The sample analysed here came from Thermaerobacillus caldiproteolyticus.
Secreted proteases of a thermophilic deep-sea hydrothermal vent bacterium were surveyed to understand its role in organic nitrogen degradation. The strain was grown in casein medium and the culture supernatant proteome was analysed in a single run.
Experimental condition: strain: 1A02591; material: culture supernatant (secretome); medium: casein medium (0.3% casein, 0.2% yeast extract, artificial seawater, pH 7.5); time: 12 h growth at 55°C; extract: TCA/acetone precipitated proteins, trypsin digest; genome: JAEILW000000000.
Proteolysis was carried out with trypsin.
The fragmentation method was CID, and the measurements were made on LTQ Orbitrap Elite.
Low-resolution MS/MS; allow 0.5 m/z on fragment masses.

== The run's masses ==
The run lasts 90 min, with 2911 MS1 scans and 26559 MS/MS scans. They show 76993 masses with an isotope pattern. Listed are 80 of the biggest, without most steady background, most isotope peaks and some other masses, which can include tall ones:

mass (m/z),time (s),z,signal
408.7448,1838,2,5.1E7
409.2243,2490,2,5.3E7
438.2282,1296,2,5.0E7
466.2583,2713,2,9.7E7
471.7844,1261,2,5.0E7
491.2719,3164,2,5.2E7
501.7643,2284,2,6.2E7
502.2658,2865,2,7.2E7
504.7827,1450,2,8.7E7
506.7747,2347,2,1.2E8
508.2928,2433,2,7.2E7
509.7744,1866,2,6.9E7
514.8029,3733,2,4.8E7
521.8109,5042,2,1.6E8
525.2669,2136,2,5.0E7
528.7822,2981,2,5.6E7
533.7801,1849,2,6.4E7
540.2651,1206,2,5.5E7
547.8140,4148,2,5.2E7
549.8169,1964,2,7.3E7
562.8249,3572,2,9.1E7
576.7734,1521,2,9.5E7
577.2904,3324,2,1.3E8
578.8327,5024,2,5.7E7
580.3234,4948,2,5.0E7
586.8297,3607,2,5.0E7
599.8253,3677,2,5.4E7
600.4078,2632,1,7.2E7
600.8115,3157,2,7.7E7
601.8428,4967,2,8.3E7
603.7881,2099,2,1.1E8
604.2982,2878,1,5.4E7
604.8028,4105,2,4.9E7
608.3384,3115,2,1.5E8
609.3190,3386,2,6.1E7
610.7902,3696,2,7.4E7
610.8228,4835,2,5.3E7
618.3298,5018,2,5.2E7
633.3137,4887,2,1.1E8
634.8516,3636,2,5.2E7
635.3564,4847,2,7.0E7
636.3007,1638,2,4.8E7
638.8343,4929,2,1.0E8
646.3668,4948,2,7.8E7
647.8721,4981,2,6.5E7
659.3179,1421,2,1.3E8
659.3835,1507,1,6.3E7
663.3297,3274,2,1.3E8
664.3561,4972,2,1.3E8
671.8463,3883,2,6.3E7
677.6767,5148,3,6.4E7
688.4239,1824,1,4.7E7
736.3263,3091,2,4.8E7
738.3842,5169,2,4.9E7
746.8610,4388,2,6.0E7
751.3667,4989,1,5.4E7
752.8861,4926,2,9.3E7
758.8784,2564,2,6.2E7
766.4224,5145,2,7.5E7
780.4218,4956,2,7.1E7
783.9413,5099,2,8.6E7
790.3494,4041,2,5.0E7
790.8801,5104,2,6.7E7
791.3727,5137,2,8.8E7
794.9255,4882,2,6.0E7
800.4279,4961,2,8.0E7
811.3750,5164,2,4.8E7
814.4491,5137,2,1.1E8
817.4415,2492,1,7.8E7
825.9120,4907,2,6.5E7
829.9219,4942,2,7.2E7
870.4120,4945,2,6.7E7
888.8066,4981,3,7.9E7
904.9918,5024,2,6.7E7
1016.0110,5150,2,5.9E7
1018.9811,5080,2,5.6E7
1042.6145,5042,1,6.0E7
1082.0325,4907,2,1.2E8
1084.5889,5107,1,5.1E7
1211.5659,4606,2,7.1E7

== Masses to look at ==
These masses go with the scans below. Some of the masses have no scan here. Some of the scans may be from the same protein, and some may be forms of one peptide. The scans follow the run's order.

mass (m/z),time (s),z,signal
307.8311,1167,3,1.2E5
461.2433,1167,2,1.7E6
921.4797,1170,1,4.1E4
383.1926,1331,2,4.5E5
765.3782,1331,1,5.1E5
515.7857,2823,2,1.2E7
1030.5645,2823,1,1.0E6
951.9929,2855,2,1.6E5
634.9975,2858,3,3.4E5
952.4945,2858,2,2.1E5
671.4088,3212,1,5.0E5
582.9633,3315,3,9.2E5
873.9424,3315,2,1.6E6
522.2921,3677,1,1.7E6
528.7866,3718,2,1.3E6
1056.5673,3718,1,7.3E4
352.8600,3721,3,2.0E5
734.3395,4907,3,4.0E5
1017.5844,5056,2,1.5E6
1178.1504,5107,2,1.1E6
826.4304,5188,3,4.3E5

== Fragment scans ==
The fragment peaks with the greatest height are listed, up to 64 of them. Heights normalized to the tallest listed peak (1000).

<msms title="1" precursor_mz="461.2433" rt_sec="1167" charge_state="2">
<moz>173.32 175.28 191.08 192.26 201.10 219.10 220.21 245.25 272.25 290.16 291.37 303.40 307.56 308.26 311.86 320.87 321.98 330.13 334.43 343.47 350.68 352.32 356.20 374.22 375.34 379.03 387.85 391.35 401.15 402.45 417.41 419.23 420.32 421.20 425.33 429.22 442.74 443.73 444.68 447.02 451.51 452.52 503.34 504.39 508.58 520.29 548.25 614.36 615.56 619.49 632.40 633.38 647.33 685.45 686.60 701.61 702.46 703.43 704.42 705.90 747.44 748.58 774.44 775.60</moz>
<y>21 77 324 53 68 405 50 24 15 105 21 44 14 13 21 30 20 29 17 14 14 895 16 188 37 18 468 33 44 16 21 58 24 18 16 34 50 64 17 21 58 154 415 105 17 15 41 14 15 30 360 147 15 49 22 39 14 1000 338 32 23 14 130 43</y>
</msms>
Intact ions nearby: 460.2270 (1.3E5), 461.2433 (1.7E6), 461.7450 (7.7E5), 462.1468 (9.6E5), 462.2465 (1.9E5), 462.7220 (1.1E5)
First choice: FAAEEAKR
Confidence: 99%
Protein: Acyl-CoA reductase-like NAD-dependent aldehyde dehydrogenase (HNR31_002933, A0A7V9Z8R0, Thermaerobacillus caldiproteolyticus)
Identified fragments:
y_1: 175.28
y_3: 374.22
y_4: 503.34
y_5: 632.40
y_6: 703.43
y_6(2+): 352.32
y_7: 774.44
y_7(2+): 387.85
b_2: 219.10
b_3: 290.16
b_4: 419.23
b_5: 548.25
b_7: 747.44
y_6-H2O: 685.45
b_2-H2O: 201.10
b_4-H2O: 401.15
a_2: 191.08
p-H2O(2+): 452.52
y_3 M+1: 375.34
y_4 M+1: 504.39
y_5 M+1: 633.38
y_6-H2O M+1: 686.60
y_6 M+1: 704.42
b_7 M+1: 748.58
y_7 M+1: 775.60

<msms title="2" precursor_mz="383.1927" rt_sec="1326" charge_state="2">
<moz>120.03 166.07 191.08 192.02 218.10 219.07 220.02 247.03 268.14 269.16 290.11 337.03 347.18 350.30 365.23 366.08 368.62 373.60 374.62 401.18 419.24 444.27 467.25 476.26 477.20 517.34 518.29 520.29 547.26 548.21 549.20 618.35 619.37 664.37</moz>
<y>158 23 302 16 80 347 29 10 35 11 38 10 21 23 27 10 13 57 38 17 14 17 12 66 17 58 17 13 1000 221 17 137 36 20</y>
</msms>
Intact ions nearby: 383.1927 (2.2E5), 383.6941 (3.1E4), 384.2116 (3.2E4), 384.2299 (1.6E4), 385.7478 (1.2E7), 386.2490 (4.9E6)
Compared with scan 1, this peptide measures about 156.10 Da lighter. Recurring here: that scan's b_2 and b_3. Moved by the same mass: scan 1's y_3 to 218.10 (y_2 here), y_4 to 347.18 (y_3 here), y_5 to 476.26 (y_4 here), y_6 to 547.26 (y_5 here), y_7 to 618.35 (y_6 here).
First choice: FAAEEAK
Confidence: 99%
Protein: Acyl-CoA reductase-like NAD-dependent aldehyde dehydrogenase (HNR31_002933, A0A7V9Z8R0, Thermaerobacillus caldiproteolyticus)
Identified fragments:
y_2: 218.10
y_3: 347.18
y_4: 476.26
y_5: 547.26
y_6: 618.35
b_2: 219.07
b_3: 290.11
a_2: 191.08
y_4 M+1: 477.20

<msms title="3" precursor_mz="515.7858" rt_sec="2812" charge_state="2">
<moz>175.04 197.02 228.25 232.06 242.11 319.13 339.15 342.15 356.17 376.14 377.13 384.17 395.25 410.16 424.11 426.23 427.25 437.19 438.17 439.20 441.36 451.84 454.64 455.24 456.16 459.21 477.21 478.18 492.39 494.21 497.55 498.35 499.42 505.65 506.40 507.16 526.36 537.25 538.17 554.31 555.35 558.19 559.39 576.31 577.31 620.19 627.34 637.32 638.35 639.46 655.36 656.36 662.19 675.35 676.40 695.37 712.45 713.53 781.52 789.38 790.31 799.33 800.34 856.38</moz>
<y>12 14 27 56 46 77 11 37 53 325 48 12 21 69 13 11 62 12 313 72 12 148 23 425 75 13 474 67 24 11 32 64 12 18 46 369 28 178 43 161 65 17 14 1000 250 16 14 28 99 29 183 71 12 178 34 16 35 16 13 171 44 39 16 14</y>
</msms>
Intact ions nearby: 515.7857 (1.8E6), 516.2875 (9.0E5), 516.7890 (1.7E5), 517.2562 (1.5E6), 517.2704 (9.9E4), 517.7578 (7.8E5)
First choice: GALNVVTGSGR
Confidence: 99%
Protein: Acyl-CoA reductase-like NAD-dependent aldehyde dehydrogenase (HNR31_002933, A0A7V9Z8R0, Thermaerobacillus caldiproteolyticus)
Identified fragments:
y_2: 232.06
y_3: 319.13
y_4: 376.14
y_5: 477.21
y_6: 576.31
y_7: 675.35
y_8: 789.38
y_8(2+): 395.25
y_9(2+): 451.84
b_3: 242.11
b_4: 356.17
b_5: 455.24
b_6: 554.31
b_7: 655.36
b_8: 712.45
b_9: 799.33
b_5-NH3: 438.17
b_6-NH3: 537.25
b_7-H2O: 637.32
b_7-NH3: 638.35
a_5: 427.25
a_6: 526.36
p-H2O(2+): 507.16
y_4 M+1: 377.13
b_5-NH3 M+1: 439.20
b_5 M+1: 456.16
y_5 M+1: 478.18
b_6-NH3 M+1: 538.17
b_6 M+1: 555.35
y_6 M+1: 577.31
b_7-NH3 M+1: 639.46
b_7 M+1: 656.36
y_7 M+1: 676.40
b_8 M+1: 713.53
y_8 M+1: 790.31
b_9 M+1: 800.34

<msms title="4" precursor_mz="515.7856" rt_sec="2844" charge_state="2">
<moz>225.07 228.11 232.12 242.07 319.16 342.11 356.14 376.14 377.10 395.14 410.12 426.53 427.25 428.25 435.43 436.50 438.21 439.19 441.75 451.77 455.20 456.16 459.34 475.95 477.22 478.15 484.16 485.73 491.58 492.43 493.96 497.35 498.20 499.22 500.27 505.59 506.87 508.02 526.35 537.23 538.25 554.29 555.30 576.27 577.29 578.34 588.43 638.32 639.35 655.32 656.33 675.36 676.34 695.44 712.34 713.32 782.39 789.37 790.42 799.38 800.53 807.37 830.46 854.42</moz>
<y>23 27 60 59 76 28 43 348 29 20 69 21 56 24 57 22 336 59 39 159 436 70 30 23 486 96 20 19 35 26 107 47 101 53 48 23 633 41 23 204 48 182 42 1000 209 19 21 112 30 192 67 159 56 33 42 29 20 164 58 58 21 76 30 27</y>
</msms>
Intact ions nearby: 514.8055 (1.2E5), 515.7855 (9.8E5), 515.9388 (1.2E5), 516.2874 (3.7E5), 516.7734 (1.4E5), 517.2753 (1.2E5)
The same precursor as scan 3. Shared peaks include scan 3's y_2, y_3, y_4, y_5, y_6, y_7, y_8 and y_9(2+).
First choice: GALNVVTGSGR
Confidence: 99%
Protein: Acyl-CoA reductase-like NAD-dependent aldehyde dehydrogenase (HNR31_002933, A0A7V9Z8R0, Thermaerobacillus caldiproteolyticus)
Identified fragments:
y_2: 232.12
y_3: 319.16
y_4: 376.14
y_5: 477.22
y_6: 576.27
y_7: 675.36
y_8: 789.37
y_9(2+): 451.77
b_3: 242.07
b_4: 356.14
b_5: 455.20
b_6: 554.29
b_7: 655.32
b_8: 712.34
b_9: 799.38
b_5-NH3: 438.21
b_6-NH3: 537.23
b_7-NH3: 638.32
b_9-NH3: 782.39
a_5: 427.25
p-H2O(2+): 506.87
y_4 M+1: 377.10
b_5-NH3 M+1: 439.19
b_5 M+1: 456.16
y_5 M+1: 478.15
b_6-NH3 M+1: 538.25
b_6 M+1: 555.30
y_6 M+1: 577.29
b_7-NH3 M+1: 639.35
b_7 M+1: 656.33
y_7 M+1: 676.34
y_8 M+1: 790.42
b_9 M+1: 800.53

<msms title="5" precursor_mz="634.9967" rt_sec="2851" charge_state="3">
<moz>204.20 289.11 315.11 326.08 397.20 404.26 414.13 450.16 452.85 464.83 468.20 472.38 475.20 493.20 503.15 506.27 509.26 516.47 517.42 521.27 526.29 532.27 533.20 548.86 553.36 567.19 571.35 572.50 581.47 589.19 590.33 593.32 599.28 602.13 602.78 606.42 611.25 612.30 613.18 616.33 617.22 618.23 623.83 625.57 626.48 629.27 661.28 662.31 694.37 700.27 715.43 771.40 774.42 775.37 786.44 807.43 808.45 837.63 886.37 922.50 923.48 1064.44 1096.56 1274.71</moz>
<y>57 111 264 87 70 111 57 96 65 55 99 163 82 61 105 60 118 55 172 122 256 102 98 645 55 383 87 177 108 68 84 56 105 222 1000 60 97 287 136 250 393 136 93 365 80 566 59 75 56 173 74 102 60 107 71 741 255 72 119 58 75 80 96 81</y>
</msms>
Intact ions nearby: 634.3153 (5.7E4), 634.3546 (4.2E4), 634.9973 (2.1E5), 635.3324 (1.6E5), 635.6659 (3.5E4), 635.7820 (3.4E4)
First choice: RIHGETIPLDAAPGGENR
Confidence: 99%
Protein: Acyl-CoA reductase-like NAD-dependent aldehyde dehydrogenase (HNR31_002933, A0A7V9Z8R0, Thermaerobacillus caldiproteolyticus)
Identified fragments:
y_2: 289.11
y_4: 475.20
y_5: 532.27
y_6: 629.27
y_6(2+): 315.11
y_7: 700.27
y_8: 771.40
y_9: 886.37
y_11: 1096.56
y_11(2+): 548.86
b_3(2+): 204.20
b_5: 593.32
b_6: 694.37
b_7: 807.43
b_7(2+): 404.26
b_8(2+): 452.85
b_9(2+): 509.26
b_10(2+): 567.19
b_11(2+): 602.78
b_12: 1274.71
y_6-H2O: 611.25
y_6-NH3: 612.30
y_6-NH3 M+1: 613.18
b_7 M+1: 808.45

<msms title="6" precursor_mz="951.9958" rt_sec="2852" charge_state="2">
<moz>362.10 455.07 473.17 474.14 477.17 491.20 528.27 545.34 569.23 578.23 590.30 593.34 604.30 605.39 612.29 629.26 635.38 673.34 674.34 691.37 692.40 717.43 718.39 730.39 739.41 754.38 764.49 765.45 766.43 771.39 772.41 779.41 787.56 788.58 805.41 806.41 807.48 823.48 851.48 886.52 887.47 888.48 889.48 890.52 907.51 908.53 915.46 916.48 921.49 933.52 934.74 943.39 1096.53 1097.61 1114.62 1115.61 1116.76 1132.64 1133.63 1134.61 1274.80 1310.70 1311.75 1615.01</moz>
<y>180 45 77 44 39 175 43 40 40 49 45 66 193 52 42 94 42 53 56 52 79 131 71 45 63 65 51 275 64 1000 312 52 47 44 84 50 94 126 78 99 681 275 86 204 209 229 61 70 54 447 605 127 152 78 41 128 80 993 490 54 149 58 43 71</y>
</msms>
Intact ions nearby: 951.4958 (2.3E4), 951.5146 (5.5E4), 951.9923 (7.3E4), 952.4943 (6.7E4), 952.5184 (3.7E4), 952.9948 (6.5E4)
Same neutral mass as scan 5, at another charge and at about the same time. Recurring here: that scan's b_5, b_7, b_12, y_6, y_8 and y_11.
First choice: RIHGETIPLDAAPGGENR
Confidence: 90%
Protein: Acyl-CoA reductase-like NAD-dependent aldehyde dehydrogenase (HNR31_002933, A0A7V9Z8R0, Thermaerobacillus caldiproteolyticus)
Identified fragments:
y_6: 629.26
y_8: 771.39
y_11: 1096.53
y_13: 1310.70
b_5: 593.34
b_7: 807.48
b_10: 1132.64
b_12: 1274.80
y_6-NH3: 612.29
y_8-NH3: 754.38
y_10-H2O(2+): 491.20
b_8-NH3: 887.47
b_10-H2O: 1114.62
b_10-NH3: 1115.61
a_7: 779.41
b_8-H2O or y_9: 886.52
y_8 M+1: 772.41
b_8-NH3 M+1: 888.48
y_11 M+1: 1097.61
b_10-NH3 M+1: 1116.76
b_10 M+1: 1133.63
y_13 M+1: 1311.75

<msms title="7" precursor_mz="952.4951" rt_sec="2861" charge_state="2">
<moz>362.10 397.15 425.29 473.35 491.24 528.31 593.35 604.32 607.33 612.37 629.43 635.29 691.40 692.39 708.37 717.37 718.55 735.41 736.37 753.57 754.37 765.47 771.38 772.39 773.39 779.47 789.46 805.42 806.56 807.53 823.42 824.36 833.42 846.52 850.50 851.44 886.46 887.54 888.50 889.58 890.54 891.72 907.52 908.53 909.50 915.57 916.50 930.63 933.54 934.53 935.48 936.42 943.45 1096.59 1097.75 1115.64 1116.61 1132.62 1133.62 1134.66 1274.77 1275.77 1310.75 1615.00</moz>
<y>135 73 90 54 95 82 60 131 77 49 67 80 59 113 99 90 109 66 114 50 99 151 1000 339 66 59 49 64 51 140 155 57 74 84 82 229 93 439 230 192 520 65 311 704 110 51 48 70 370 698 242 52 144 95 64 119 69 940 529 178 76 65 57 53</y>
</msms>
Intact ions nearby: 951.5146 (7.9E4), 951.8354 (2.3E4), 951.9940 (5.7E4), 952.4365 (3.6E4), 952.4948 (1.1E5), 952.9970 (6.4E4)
First choice: RIHGETIPLDAAPGGENR as its M+1 isotope
Confidence: 90%
Protein: Acyl-CoA reductase-like NAD-dependent aldehyde dehydrogenase (HNR31_002933, A0A7V9Z8R0, Thermaerobacillus caldiproteolyticus)
Identified fragments:
y_6: 629.43
y_8: 771.38
y_11: 1096.59
y_13: 1310.75
b_5: 593.35
b_7: 807.53
b_10: 1132.62
b_12: 1274.77
b_16: 1615.00
y_6-NH3: 612.37
y_8-H2O: 753.57
y_8-NH3: 754.37
y_10-H2O(2+): 491.24
b_7-H2O: 789.46
b_8-NH3: 887.54
b_10-NH3: 1115.64
a_7: 779.47
y_9 or b_8-H2O: 886.46
y_8 M+1: 772.39
b_8-NH3 M+1: 888.50
y_11 M+1: 1097.75
b_10-NH3 M+1: 1116.61
b_10 M+1: 1133.62
b_12 M+1: 1275.77

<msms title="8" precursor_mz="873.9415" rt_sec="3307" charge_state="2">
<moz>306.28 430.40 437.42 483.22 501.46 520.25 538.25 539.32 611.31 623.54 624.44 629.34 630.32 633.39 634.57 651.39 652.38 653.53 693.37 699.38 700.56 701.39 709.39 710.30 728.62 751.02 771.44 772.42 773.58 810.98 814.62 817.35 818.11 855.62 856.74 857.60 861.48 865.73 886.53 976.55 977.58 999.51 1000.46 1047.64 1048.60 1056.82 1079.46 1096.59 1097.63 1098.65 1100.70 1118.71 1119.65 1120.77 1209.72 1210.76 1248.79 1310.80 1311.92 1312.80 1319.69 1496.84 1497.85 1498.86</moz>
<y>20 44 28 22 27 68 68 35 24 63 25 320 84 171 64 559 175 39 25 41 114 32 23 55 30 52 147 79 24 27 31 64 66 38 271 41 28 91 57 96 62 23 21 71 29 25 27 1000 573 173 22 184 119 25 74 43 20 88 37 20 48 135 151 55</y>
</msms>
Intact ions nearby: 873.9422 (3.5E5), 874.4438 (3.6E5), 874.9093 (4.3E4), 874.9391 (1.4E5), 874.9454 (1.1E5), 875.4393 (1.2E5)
Against scan 5, the neutral mass is about 156.10 Da lighter. The peaks in common include scan 5's y_6, y_7, y_8, y_9 and y_11. Shifted by that mass: scan 5's b_5 to 437.42 (b_4 here), b_6 to 538.25 (b_5 here), b_7 to 651.39 (b_6 here), b_12 to 1118.71 (b_11 here).
First choice: IHGETIPLDAAPGGENR
Confidence: 99%
Protein: Acyl-CoA reductase-like NAD-dependent aldehyde dehydrogenase (HNR31_002933, A0A7V9Z8R0, Thermaerobacillus caldiproteolyticus)
Identified fragments:
y_6: 629.34
y_7: 700.56
y_8: 771.44
y_9: 886.53
y_10: 999.51
y_11: 1096.59
y_12: 1209.72
y_13: 1310.80
y_15: 1496.84
b_4: 437.42
b_5: 538.25
b_6: 651.39
b_8: 861.48
b_9: 976.55
b_10: 1047.64
b_11: 1118.71
y_6-H2O: 611.31
b_5-H2O: 520.25
b_6-H2O: 633.39
b_11-H2O: 1100.70
a_6: 623.54
y_6 M+1: 630.32
b_6-H2O M+1: 634.57
b_6 M+1: 652.38
y_7 M+1: 701.39
y_8 M+1: 772.42
b_9 M+1: 977.58
b_10 M+1: 1048.60
y_11 M+1: 1097.63
b_11 M+1: 1119.65
y_12 M+1: 1210.76
y_13 M+1: 1311.92
y_15 M+1: 1497.85

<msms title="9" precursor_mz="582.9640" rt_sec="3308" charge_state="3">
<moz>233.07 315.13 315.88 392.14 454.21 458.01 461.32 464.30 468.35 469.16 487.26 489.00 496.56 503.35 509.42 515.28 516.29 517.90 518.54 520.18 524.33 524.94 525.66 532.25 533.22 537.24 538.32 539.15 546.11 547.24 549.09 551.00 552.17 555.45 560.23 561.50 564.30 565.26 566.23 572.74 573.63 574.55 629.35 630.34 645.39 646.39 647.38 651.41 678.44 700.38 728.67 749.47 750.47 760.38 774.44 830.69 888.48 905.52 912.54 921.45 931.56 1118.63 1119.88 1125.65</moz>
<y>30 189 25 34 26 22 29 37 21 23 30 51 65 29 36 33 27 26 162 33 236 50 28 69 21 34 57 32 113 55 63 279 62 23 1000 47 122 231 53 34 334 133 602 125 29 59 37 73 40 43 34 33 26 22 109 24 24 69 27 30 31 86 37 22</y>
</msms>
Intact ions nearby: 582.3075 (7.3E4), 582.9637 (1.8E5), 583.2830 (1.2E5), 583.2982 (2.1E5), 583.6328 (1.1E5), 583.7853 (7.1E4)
The same neutral mass as scan 8, in a different charge state and at about the same time. The peaks in common include that scan's b_5, b_6, b_11, y_6 and y_7.
First choice: IHGETIPLDAAPGGENR
Confidence: 90%
Protein: Acyl-CoA reductase-like NAD-dependent aldehyde dehydrogenase (HNR31_002933, A0A7V9Z8R0, Thermaerobacillus caldiproteolyticus)
Identified fragments:
y_5: 532.25
y_6: 629.35
y_6(2+): 315.13
y_7: 700.38
b_5: 538.32
b_6: 651.41
b_10(2+): 524.33
b_11: 1118.63
b_11(2+): 560.23
b_11-H2O(2+): 551.00
y_5 M+1: 533.22
y_6 M+1: 630.34

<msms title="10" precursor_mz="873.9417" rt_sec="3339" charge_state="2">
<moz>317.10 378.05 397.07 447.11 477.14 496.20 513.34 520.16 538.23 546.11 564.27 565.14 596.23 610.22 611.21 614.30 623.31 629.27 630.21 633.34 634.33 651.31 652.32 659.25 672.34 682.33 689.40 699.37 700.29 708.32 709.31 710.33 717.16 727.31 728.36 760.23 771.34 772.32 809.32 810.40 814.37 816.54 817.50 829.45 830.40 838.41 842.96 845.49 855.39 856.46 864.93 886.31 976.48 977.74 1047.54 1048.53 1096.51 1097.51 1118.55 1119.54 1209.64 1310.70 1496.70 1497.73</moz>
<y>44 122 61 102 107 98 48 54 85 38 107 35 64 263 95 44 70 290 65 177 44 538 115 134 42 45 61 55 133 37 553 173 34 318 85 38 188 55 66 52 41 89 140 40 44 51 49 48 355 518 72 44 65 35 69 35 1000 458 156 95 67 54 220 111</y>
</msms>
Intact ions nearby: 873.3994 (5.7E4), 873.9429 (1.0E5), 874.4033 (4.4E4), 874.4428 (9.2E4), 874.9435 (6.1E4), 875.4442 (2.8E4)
Same precursor as scan 8. The peaks in common include scan 8's y_6, y_7, y_8, y_9, y_11, y_12, y_13 and y_15.
First choice: IHGETIPLDAAPGGENR
Confidence: 99%
Protein: Acyl-CoA reductase-like NAD-dependent aldehyde dehydrogenase (HNR31_002933, A0A7V9Z8R0, Thermaerobacillus caldiproteolyticus)
Identified fragments:
y_6: 629.27
y_7: 700.29
y_8: 771.34
y_9: 886.31
y_11: 1096.51
y_12: 1209.64
y_13: 1310.70
y_15: 1496.70
y_16(2+): 817.50
b_5: 538.23
b_6: 651.31
b_9: 976.48
b_10: 1047.54
b_11: 1118.55
y_7-H2O: 682.33
b_5-H2O: 520.16
b_6-H2O: 633.34
a_6: 623.31
p-H2O(2+): 864.93
y_6 M+1: 630.21
b_6 M+1: 652.32
y_8 M+1: 772.32
b_10 M+1: 1048.53
y_11 M+1: 1097.51
b_11 M+1: 1119.54
y_15 M+1: 1497.73

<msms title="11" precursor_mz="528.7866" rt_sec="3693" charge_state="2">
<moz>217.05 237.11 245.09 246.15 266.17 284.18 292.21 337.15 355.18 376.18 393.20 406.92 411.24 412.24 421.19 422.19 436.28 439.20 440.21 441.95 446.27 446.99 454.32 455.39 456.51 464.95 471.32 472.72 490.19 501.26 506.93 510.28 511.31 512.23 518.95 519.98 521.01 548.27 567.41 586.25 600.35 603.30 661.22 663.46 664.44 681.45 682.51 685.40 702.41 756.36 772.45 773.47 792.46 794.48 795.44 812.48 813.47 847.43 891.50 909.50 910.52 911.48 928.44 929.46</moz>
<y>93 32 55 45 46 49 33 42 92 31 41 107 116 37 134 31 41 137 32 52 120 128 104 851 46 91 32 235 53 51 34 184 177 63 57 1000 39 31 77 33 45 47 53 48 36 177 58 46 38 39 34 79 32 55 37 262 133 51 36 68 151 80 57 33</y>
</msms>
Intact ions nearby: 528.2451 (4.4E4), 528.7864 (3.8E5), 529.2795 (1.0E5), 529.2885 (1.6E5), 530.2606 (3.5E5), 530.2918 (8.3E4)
First choice: FPMNLVAHK
Confidence: 99%
Protein: Acyl-CoA reductase-like NAD-dependent aldehyde dehydrogenase (HNR31_002933, A0A7V9Z8R0, Thermaerobacillus caldiproteolyticus)
Identified fragments:
y_2: 284.18
y_3: 355.18
y_4: 454.32
y_5: 567.41
y_6: 681.45
y_7: 812.48
y_7(2+): 406.92
y_8: 909.50
y_8(2+): 455.39
b_2: 245.09
b_3: 376.18
b_4: 490.19
b_5: 603.30
b_6: 702.41
b_7: 773.47
b_8: 910.52
y_2-H2O: 266.17
y_4-H2O: 436.28
y_6-H2O: 663.46
y_7-H2O: 794.48
y_8-H2O: 891.50
b_5-NH3: 586.25
b_6-NH3: 685.40
b_7-NH3: 756.36
a_2: 217.05
p-H2O(2+): 519.98
y_6 M+1: 682.51
y_7 M+1: 813.47
b_8 M+1: 911.48

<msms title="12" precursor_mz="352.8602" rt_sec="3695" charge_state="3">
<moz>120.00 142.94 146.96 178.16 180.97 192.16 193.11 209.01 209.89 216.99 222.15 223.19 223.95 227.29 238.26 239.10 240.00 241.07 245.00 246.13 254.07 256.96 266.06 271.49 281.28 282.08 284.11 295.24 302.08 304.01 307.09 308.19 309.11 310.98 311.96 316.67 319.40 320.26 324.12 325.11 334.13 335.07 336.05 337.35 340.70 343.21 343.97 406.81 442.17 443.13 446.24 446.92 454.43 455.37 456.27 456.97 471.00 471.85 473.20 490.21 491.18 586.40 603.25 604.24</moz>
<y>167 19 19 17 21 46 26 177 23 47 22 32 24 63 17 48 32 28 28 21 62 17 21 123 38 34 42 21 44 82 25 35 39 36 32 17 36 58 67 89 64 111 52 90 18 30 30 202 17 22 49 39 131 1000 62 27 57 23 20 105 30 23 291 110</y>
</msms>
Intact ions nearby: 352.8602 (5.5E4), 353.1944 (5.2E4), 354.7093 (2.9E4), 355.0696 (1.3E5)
Same neutral mass as scan 11, at another charge and at about the same time. Recurring here: that scan's b_4, b_5, y_4, y_7(2+) and y_8(2+).
First choice: FPMNLVAHK
Confidence: 99%
Protein: Acyl-CoA reductase-like NAD-dependent aldehyde dehydrogenase (HNR31_002933, A0A7V9Z8R0, Thermaerobacillus caldiproteolyticus)
Identified fragments:
y_4: 454.43
y_7(2+): 406.81
y_7(3+): 271.49
y_8(2+): 455.37
y_8(3+): 304.01
b_4: 490.21
b_5: 603.25
imm F: 120.00
b_4 M+1: 491.18
b_5 M+1: 604.24

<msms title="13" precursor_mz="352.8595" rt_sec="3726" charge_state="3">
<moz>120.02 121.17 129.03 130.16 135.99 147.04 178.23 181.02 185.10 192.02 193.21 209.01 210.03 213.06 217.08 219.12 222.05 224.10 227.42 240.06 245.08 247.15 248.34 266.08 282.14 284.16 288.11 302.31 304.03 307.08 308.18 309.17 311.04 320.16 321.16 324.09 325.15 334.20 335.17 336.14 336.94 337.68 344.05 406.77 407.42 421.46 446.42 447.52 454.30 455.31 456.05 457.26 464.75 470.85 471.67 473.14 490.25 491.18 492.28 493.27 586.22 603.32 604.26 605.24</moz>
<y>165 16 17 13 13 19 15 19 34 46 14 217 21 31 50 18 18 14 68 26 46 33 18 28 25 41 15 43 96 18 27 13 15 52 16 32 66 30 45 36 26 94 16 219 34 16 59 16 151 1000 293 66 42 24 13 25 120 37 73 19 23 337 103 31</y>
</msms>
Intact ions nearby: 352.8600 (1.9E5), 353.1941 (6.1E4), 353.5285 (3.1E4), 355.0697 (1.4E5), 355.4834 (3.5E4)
The same neutral mass as scan 11, in a different charge state. Shared peaks include scan 11's b_2, b_4, b_5, y_4, y_7(2+) and y_8(2+).
First choice: FPMNLVAHK
Confidence: 99%
Protein: Acyl-CoA reductase-like NAD-dependent aldehyde dehydrogenase (HNR31_002933, A0A7V9Z8R0, Thermaerobacillus caldiproteolyticus)
Identified fragments:
y_4: 454.30
y_7(2+): 406.77
y_8(2+): 455.31
y_8(3+): 304.03
b_2: 245.08
b_4: 490.25
b_5: 603.32
b_8(2+): 456.05
imm F: 120.02
b_4 M+1: 491.18
b_5 M+1: 604.26

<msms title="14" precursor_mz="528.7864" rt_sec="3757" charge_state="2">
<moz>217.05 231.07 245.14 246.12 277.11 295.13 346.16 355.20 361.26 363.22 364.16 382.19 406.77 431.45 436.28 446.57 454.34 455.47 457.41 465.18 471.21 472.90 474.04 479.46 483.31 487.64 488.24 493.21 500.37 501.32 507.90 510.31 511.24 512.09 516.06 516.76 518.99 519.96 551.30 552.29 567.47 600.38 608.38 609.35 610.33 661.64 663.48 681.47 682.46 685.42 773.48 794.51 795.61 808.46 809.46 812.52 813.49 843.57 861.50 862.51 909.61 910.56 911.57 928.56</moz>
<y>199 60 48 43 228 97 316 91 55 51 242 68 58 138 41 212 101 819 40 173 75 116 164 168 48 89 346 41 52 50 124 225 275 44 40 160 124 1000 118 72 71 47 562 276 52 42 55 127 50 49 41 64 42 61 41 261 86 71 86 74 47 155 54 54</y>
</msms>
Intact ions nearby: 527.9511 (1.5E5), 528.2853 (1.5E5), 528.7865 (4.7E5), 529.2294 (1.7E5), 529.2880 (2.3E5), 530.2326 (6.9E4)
Same precursor as scan 11. Recurring here: that scan's b_8, y_3, y_4, y_5, y_6, y_7, y_8 and y_8(2+).
First choice: FPMNLVAHK
Confidence: 99%
Protein: Acyl-CoA reductase-like NAD-dependent aldehyde dehydrogenase (HNR31_002933, A0A7V9Z8R0, Thermaerobacillus caldiproteolyticus)
Identified fragments:
y_3: 355.20
y_4: 454.34
y_5: 567.47
y_6: 681.47
y_7: 812.52
y_8: 909.61
y_8(2+): 455.47
b_2: 245.14
b_7: 773.48
b_8: 910.56
y_6-H2O: 663.48
y_7-H2O: 794.51
b_6-NH3: 685.42
a_2: 217.05
p-H2O(2+): 519.96
y_6 M+1: 682.46
y_7 M+1: 813.49
b_8 M+1: 911.57

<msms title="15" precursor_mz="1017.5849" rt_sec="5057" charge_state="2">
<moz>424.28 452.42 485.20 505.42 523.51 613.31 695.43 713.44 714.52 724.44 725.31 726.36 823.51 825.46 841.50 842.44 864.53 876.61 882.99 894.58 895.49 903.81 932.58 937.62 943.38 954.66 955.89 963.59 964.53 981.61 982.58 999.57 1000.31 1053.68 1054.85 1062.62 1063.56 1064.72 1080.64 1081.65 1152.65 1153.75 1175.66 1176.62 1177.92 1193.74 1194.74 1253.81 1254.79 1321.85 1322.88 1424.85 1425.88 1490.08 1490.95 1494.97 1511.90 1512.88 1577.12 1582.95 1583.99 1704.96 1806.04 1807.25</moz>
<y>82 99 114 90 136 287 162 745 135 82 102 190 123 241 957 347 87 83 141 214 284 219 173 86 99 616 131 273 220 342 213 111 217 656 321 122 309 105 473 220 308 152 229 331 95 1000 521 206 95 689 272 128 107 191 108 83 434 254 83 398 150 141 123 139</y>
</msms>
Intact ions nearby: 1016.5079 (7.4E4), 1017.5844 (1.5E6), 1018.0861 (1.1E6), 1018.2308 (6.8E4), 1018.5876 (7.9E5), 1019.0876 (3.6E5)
First choice: LGPAIASGNTVVLKPASQTPL
Confidence: 99%
Protein: Acyl-CoA reductase-like NAD-dependent aldehyde dehydrogenase (HNR31_002933, A0A7V9Z8R0, Thermaerobacillus caldiproteolyticus)
Identified fragments:
y_7: 713.44
y_8: 841.50
y_9: 954.66
y_10: 1053.68
y_11: 1152.65
y_12: 1253.81
y_14: 1424.85
y_15: 1511.90
y_16: 1582.95
y_19(2+): 932.58
b_5: 452.42
b_6: 523.51
b_11: 981.61
b_12: 1080.64
b_13: 1193.74
b_14: 1321.85
b_18: 1704.96
b_19: 1806.04
b_19(2+): 903.81
y_7-H2O: 695.43
y_8-H2O: 823.51
y_9-NH3: 937.62
b_6-H2O: 505.42
b_10-H2O: 864.53
b_11-H2O: 963.59
b_12-H2O: 1062.62
b_13-H2O: 1175.66
a_5: 424.28
y_7 M+1: 714.52
y_8 M+1: 842.44
b_11 M+1: 982.58
y_10 M+1: 1054.85
b_12 M+1: 1081.65
y_11 M+1: 1153.75
b_13 M+1: 1194.74
y_12 M+1: 1254.79
b_14 M+1: 1322.88
y_14 M+1: 1425.88
y_15 M+1: 1512.88
y_16 M+1: 1583.99

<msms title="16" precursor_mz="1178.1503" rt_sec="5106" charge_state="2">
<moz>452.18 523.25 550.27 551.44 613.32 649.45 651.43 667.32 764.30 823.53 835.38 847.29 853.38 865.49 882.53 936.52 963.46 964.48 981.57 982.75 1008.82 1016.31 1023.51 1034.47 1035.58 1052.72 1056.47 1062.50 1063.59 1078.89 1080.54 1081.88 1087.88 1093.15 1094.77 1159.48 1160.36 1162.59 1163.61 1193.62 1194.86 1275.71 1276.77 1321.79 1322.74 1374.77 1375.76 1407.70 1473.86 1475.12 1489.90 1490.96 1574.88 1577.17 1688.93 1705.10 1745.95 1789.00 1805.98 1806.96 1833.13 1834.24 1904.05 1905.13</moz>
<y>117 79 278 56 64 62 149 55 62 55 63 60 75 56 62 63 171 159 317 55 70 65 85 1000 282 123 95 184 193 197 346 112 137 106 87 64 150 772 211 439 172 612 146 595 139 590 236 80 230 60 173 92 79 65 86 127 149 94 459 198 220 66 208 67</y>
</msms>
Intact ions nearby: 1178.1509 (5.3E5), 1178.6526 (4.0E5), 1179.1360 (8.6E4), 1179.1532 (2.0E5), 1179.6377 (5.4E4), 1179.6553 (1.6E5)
Compared with scan 15, this peptide measures about 321.13 Da heavier. The peaks in common include scan 15's b_5, b_6, b_11, b_12, b_13, b_14, b_18 and b_19. Shifted by that mass: that scan's y_7 to 1034.47 (y_10 here), y_8 to 1162.59 (y_11 here), y_9 to 1275.71 (y_12 here), y_10 to 1374.77 (y_13 here), y_11 to 1473.86 (y_14 here).
First choice: LGPAIASGNTVVLKPASQTPLSAY
Confidence: 99%
Protein: Acyl-CoA reductase-like NAD-dependent aldehyde dehydrogenase (HNR31_002933, A0A7V9Z8R0, Thermaerobacillus caldiproteolyticus)
Identified fragments:
y_5: 550.27
y_6: 651.43
y_10: 1034.47
y_11: 1162.59
y_12: 1275.71
y_13: 1374.77
y_14: 1473.86
y_15: 1574.88
y_16: 1688.93
y_17: 1745.95
y_18: 1833.13
y_19: 1904.05
y_22(2+): 1093.15
b_5: 452.18
b_6: 523.25
b_8: 667.32
b_10: 882.53
b_11: 981.57
b_12: 1080.54
b_13: 1193.62
b_14: 1321.79
b_16: 1489.90
b_18: 1705.10
b_19: 1805.98
b_23(2+): 1087.88
b_8-H2O: 649.45
b_9-NH3: 764.30
b_10-NH3: 865.49
b_11-H2O: 963.46
b_12-NH3: 1063.59
b_19-NH3: 1789.00
y_5 M+1: 551.44
b_11 M+1: 982.75
y_10 M+1: 1035.58
y_11 M+1: 1163.61
y_12 M+1: 1276.77
b_14 M+1: 1322.74
y_13 M+1: 1375.76
b_16 M+1: 1490.96
b_19 M+1: 1806.96
y_18 M+1: 1834.24
y_19 M+1: 1905.13

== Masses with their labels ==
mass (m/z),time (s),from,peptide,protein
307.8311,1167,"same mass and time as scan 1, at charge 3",FAAEEAKR,Acyl-CoA reductase-like NAD-dependent aldehyde dehydrogenase (A0A7V9Z8R0)
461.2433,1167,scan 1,FAAEEAKR,Acyl-CoA reductase-like NAD-dependent aldehyde dehydrogenase (A0A7V9Z8R0)
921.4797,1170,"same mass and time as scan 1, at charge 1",FAAEEAKR,Acyl-CoA reductase-like NAD-dependent aldehyde dehydrogenase (A0A7V9Z8R0)
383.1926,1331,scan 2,FAAEEAK,Acyl-CoA reductase-like NAD-dependent aldehyde dehydrogenase (A0A7V9Z8R0)
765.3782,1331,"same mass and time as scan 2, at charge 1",FAAEEAK,Acyl-CoA reductase-like NAD-dependent aldehyde dehydrogenase (A0A7V9Z8R0)
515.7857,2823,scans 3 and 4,GALNVVTGSGR,Acyl-CoA reductase-like NAD-dependent aldehyde dehydrogenase (A0A7V9Z8R0)
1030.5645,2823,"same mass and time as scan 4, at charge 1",GALNVVTGSGR,Acyl-CoA reductase-like NAD-dependent aldehyde dehydrogenase (A0A7V9Z8R0)
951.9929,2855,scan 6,RIHGETIPLDAAPGGENR,Acyl-CoA reductase-like NAD-dependent aldehyde dehydrogenase (A0A7V9Z8R0)
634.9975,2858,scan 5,RIHGETIPLDAAPGGENR,Acyl-CoA reductase-like NAD-dependent aldehyde dehydrogenase (A0A7V9Z8R0)
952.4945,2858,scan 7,RIHGETIPLDAAPGGENR as its M+1 isotope,Acyl-CoA reductase-like NAD-dependent aldehyde dehydrogenase (A0A7V9Z8R0)
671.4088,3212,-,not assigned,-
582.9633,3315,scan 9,IHGETIPLDAAPGGENR,Acyl-CoA reductase-like NAD-dependent aldehyde dehydrogenase (A0A7V9Z8R0)
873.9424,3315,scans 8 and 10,IHGETIPLDAAPGGENR,Acyl-CoA reductase-like NAD-dependent aldehyde dehydrogenase (A0A7V9Z8R0)
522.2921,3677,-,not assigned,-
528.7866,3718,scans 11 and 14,FPMNLVAHK,Acyl-CoA reductase-like NAD-dependent aldehyde dehydrogenase (A0A7V9Z8R0)
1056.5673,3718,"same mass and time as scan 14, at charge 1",FPMNLVAHK,Acyl-CoA reductase-like NAD-dependent aldehyde dehydrogenase (A0A7V9Z8R0)
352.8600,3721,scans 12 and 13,FPMNLVAHK,Acyl-CoA reductase-like NAD-dependent aldehyde dehydrogenase (A0A7V9Z8R0)
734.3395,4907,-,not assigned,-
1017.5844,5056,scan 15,LGPAIASGNTVVLKPASQTPL,Acyl-CoA reductase-like NAD-dependent aldehyde dehydrogenase (A0A7V9Z8R0)
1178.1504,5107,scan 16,LGPAIASGNTVVLKPASQTPLSAY,Acyl-CoA reductase-like NAD-dependent aldehyde dehydrogenase (A0A7V9Z8R0)
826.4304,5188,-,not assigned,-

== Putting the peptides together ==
- Scans 1, 2, 3, 4, 5, 6, 7, 8, 9, 10, 11, 12, 13, 14, 15 and 16: 8 peptides of Acyl-CoA reductase-like NAD-dependent aldehyde dehydrogenase (HNR31_002933, A0A7V9Z8R0, Thermaerobacillus caldiproteolyticus). These scans cover residues 128-152, 172-204 and 218-228 of its 494 residues.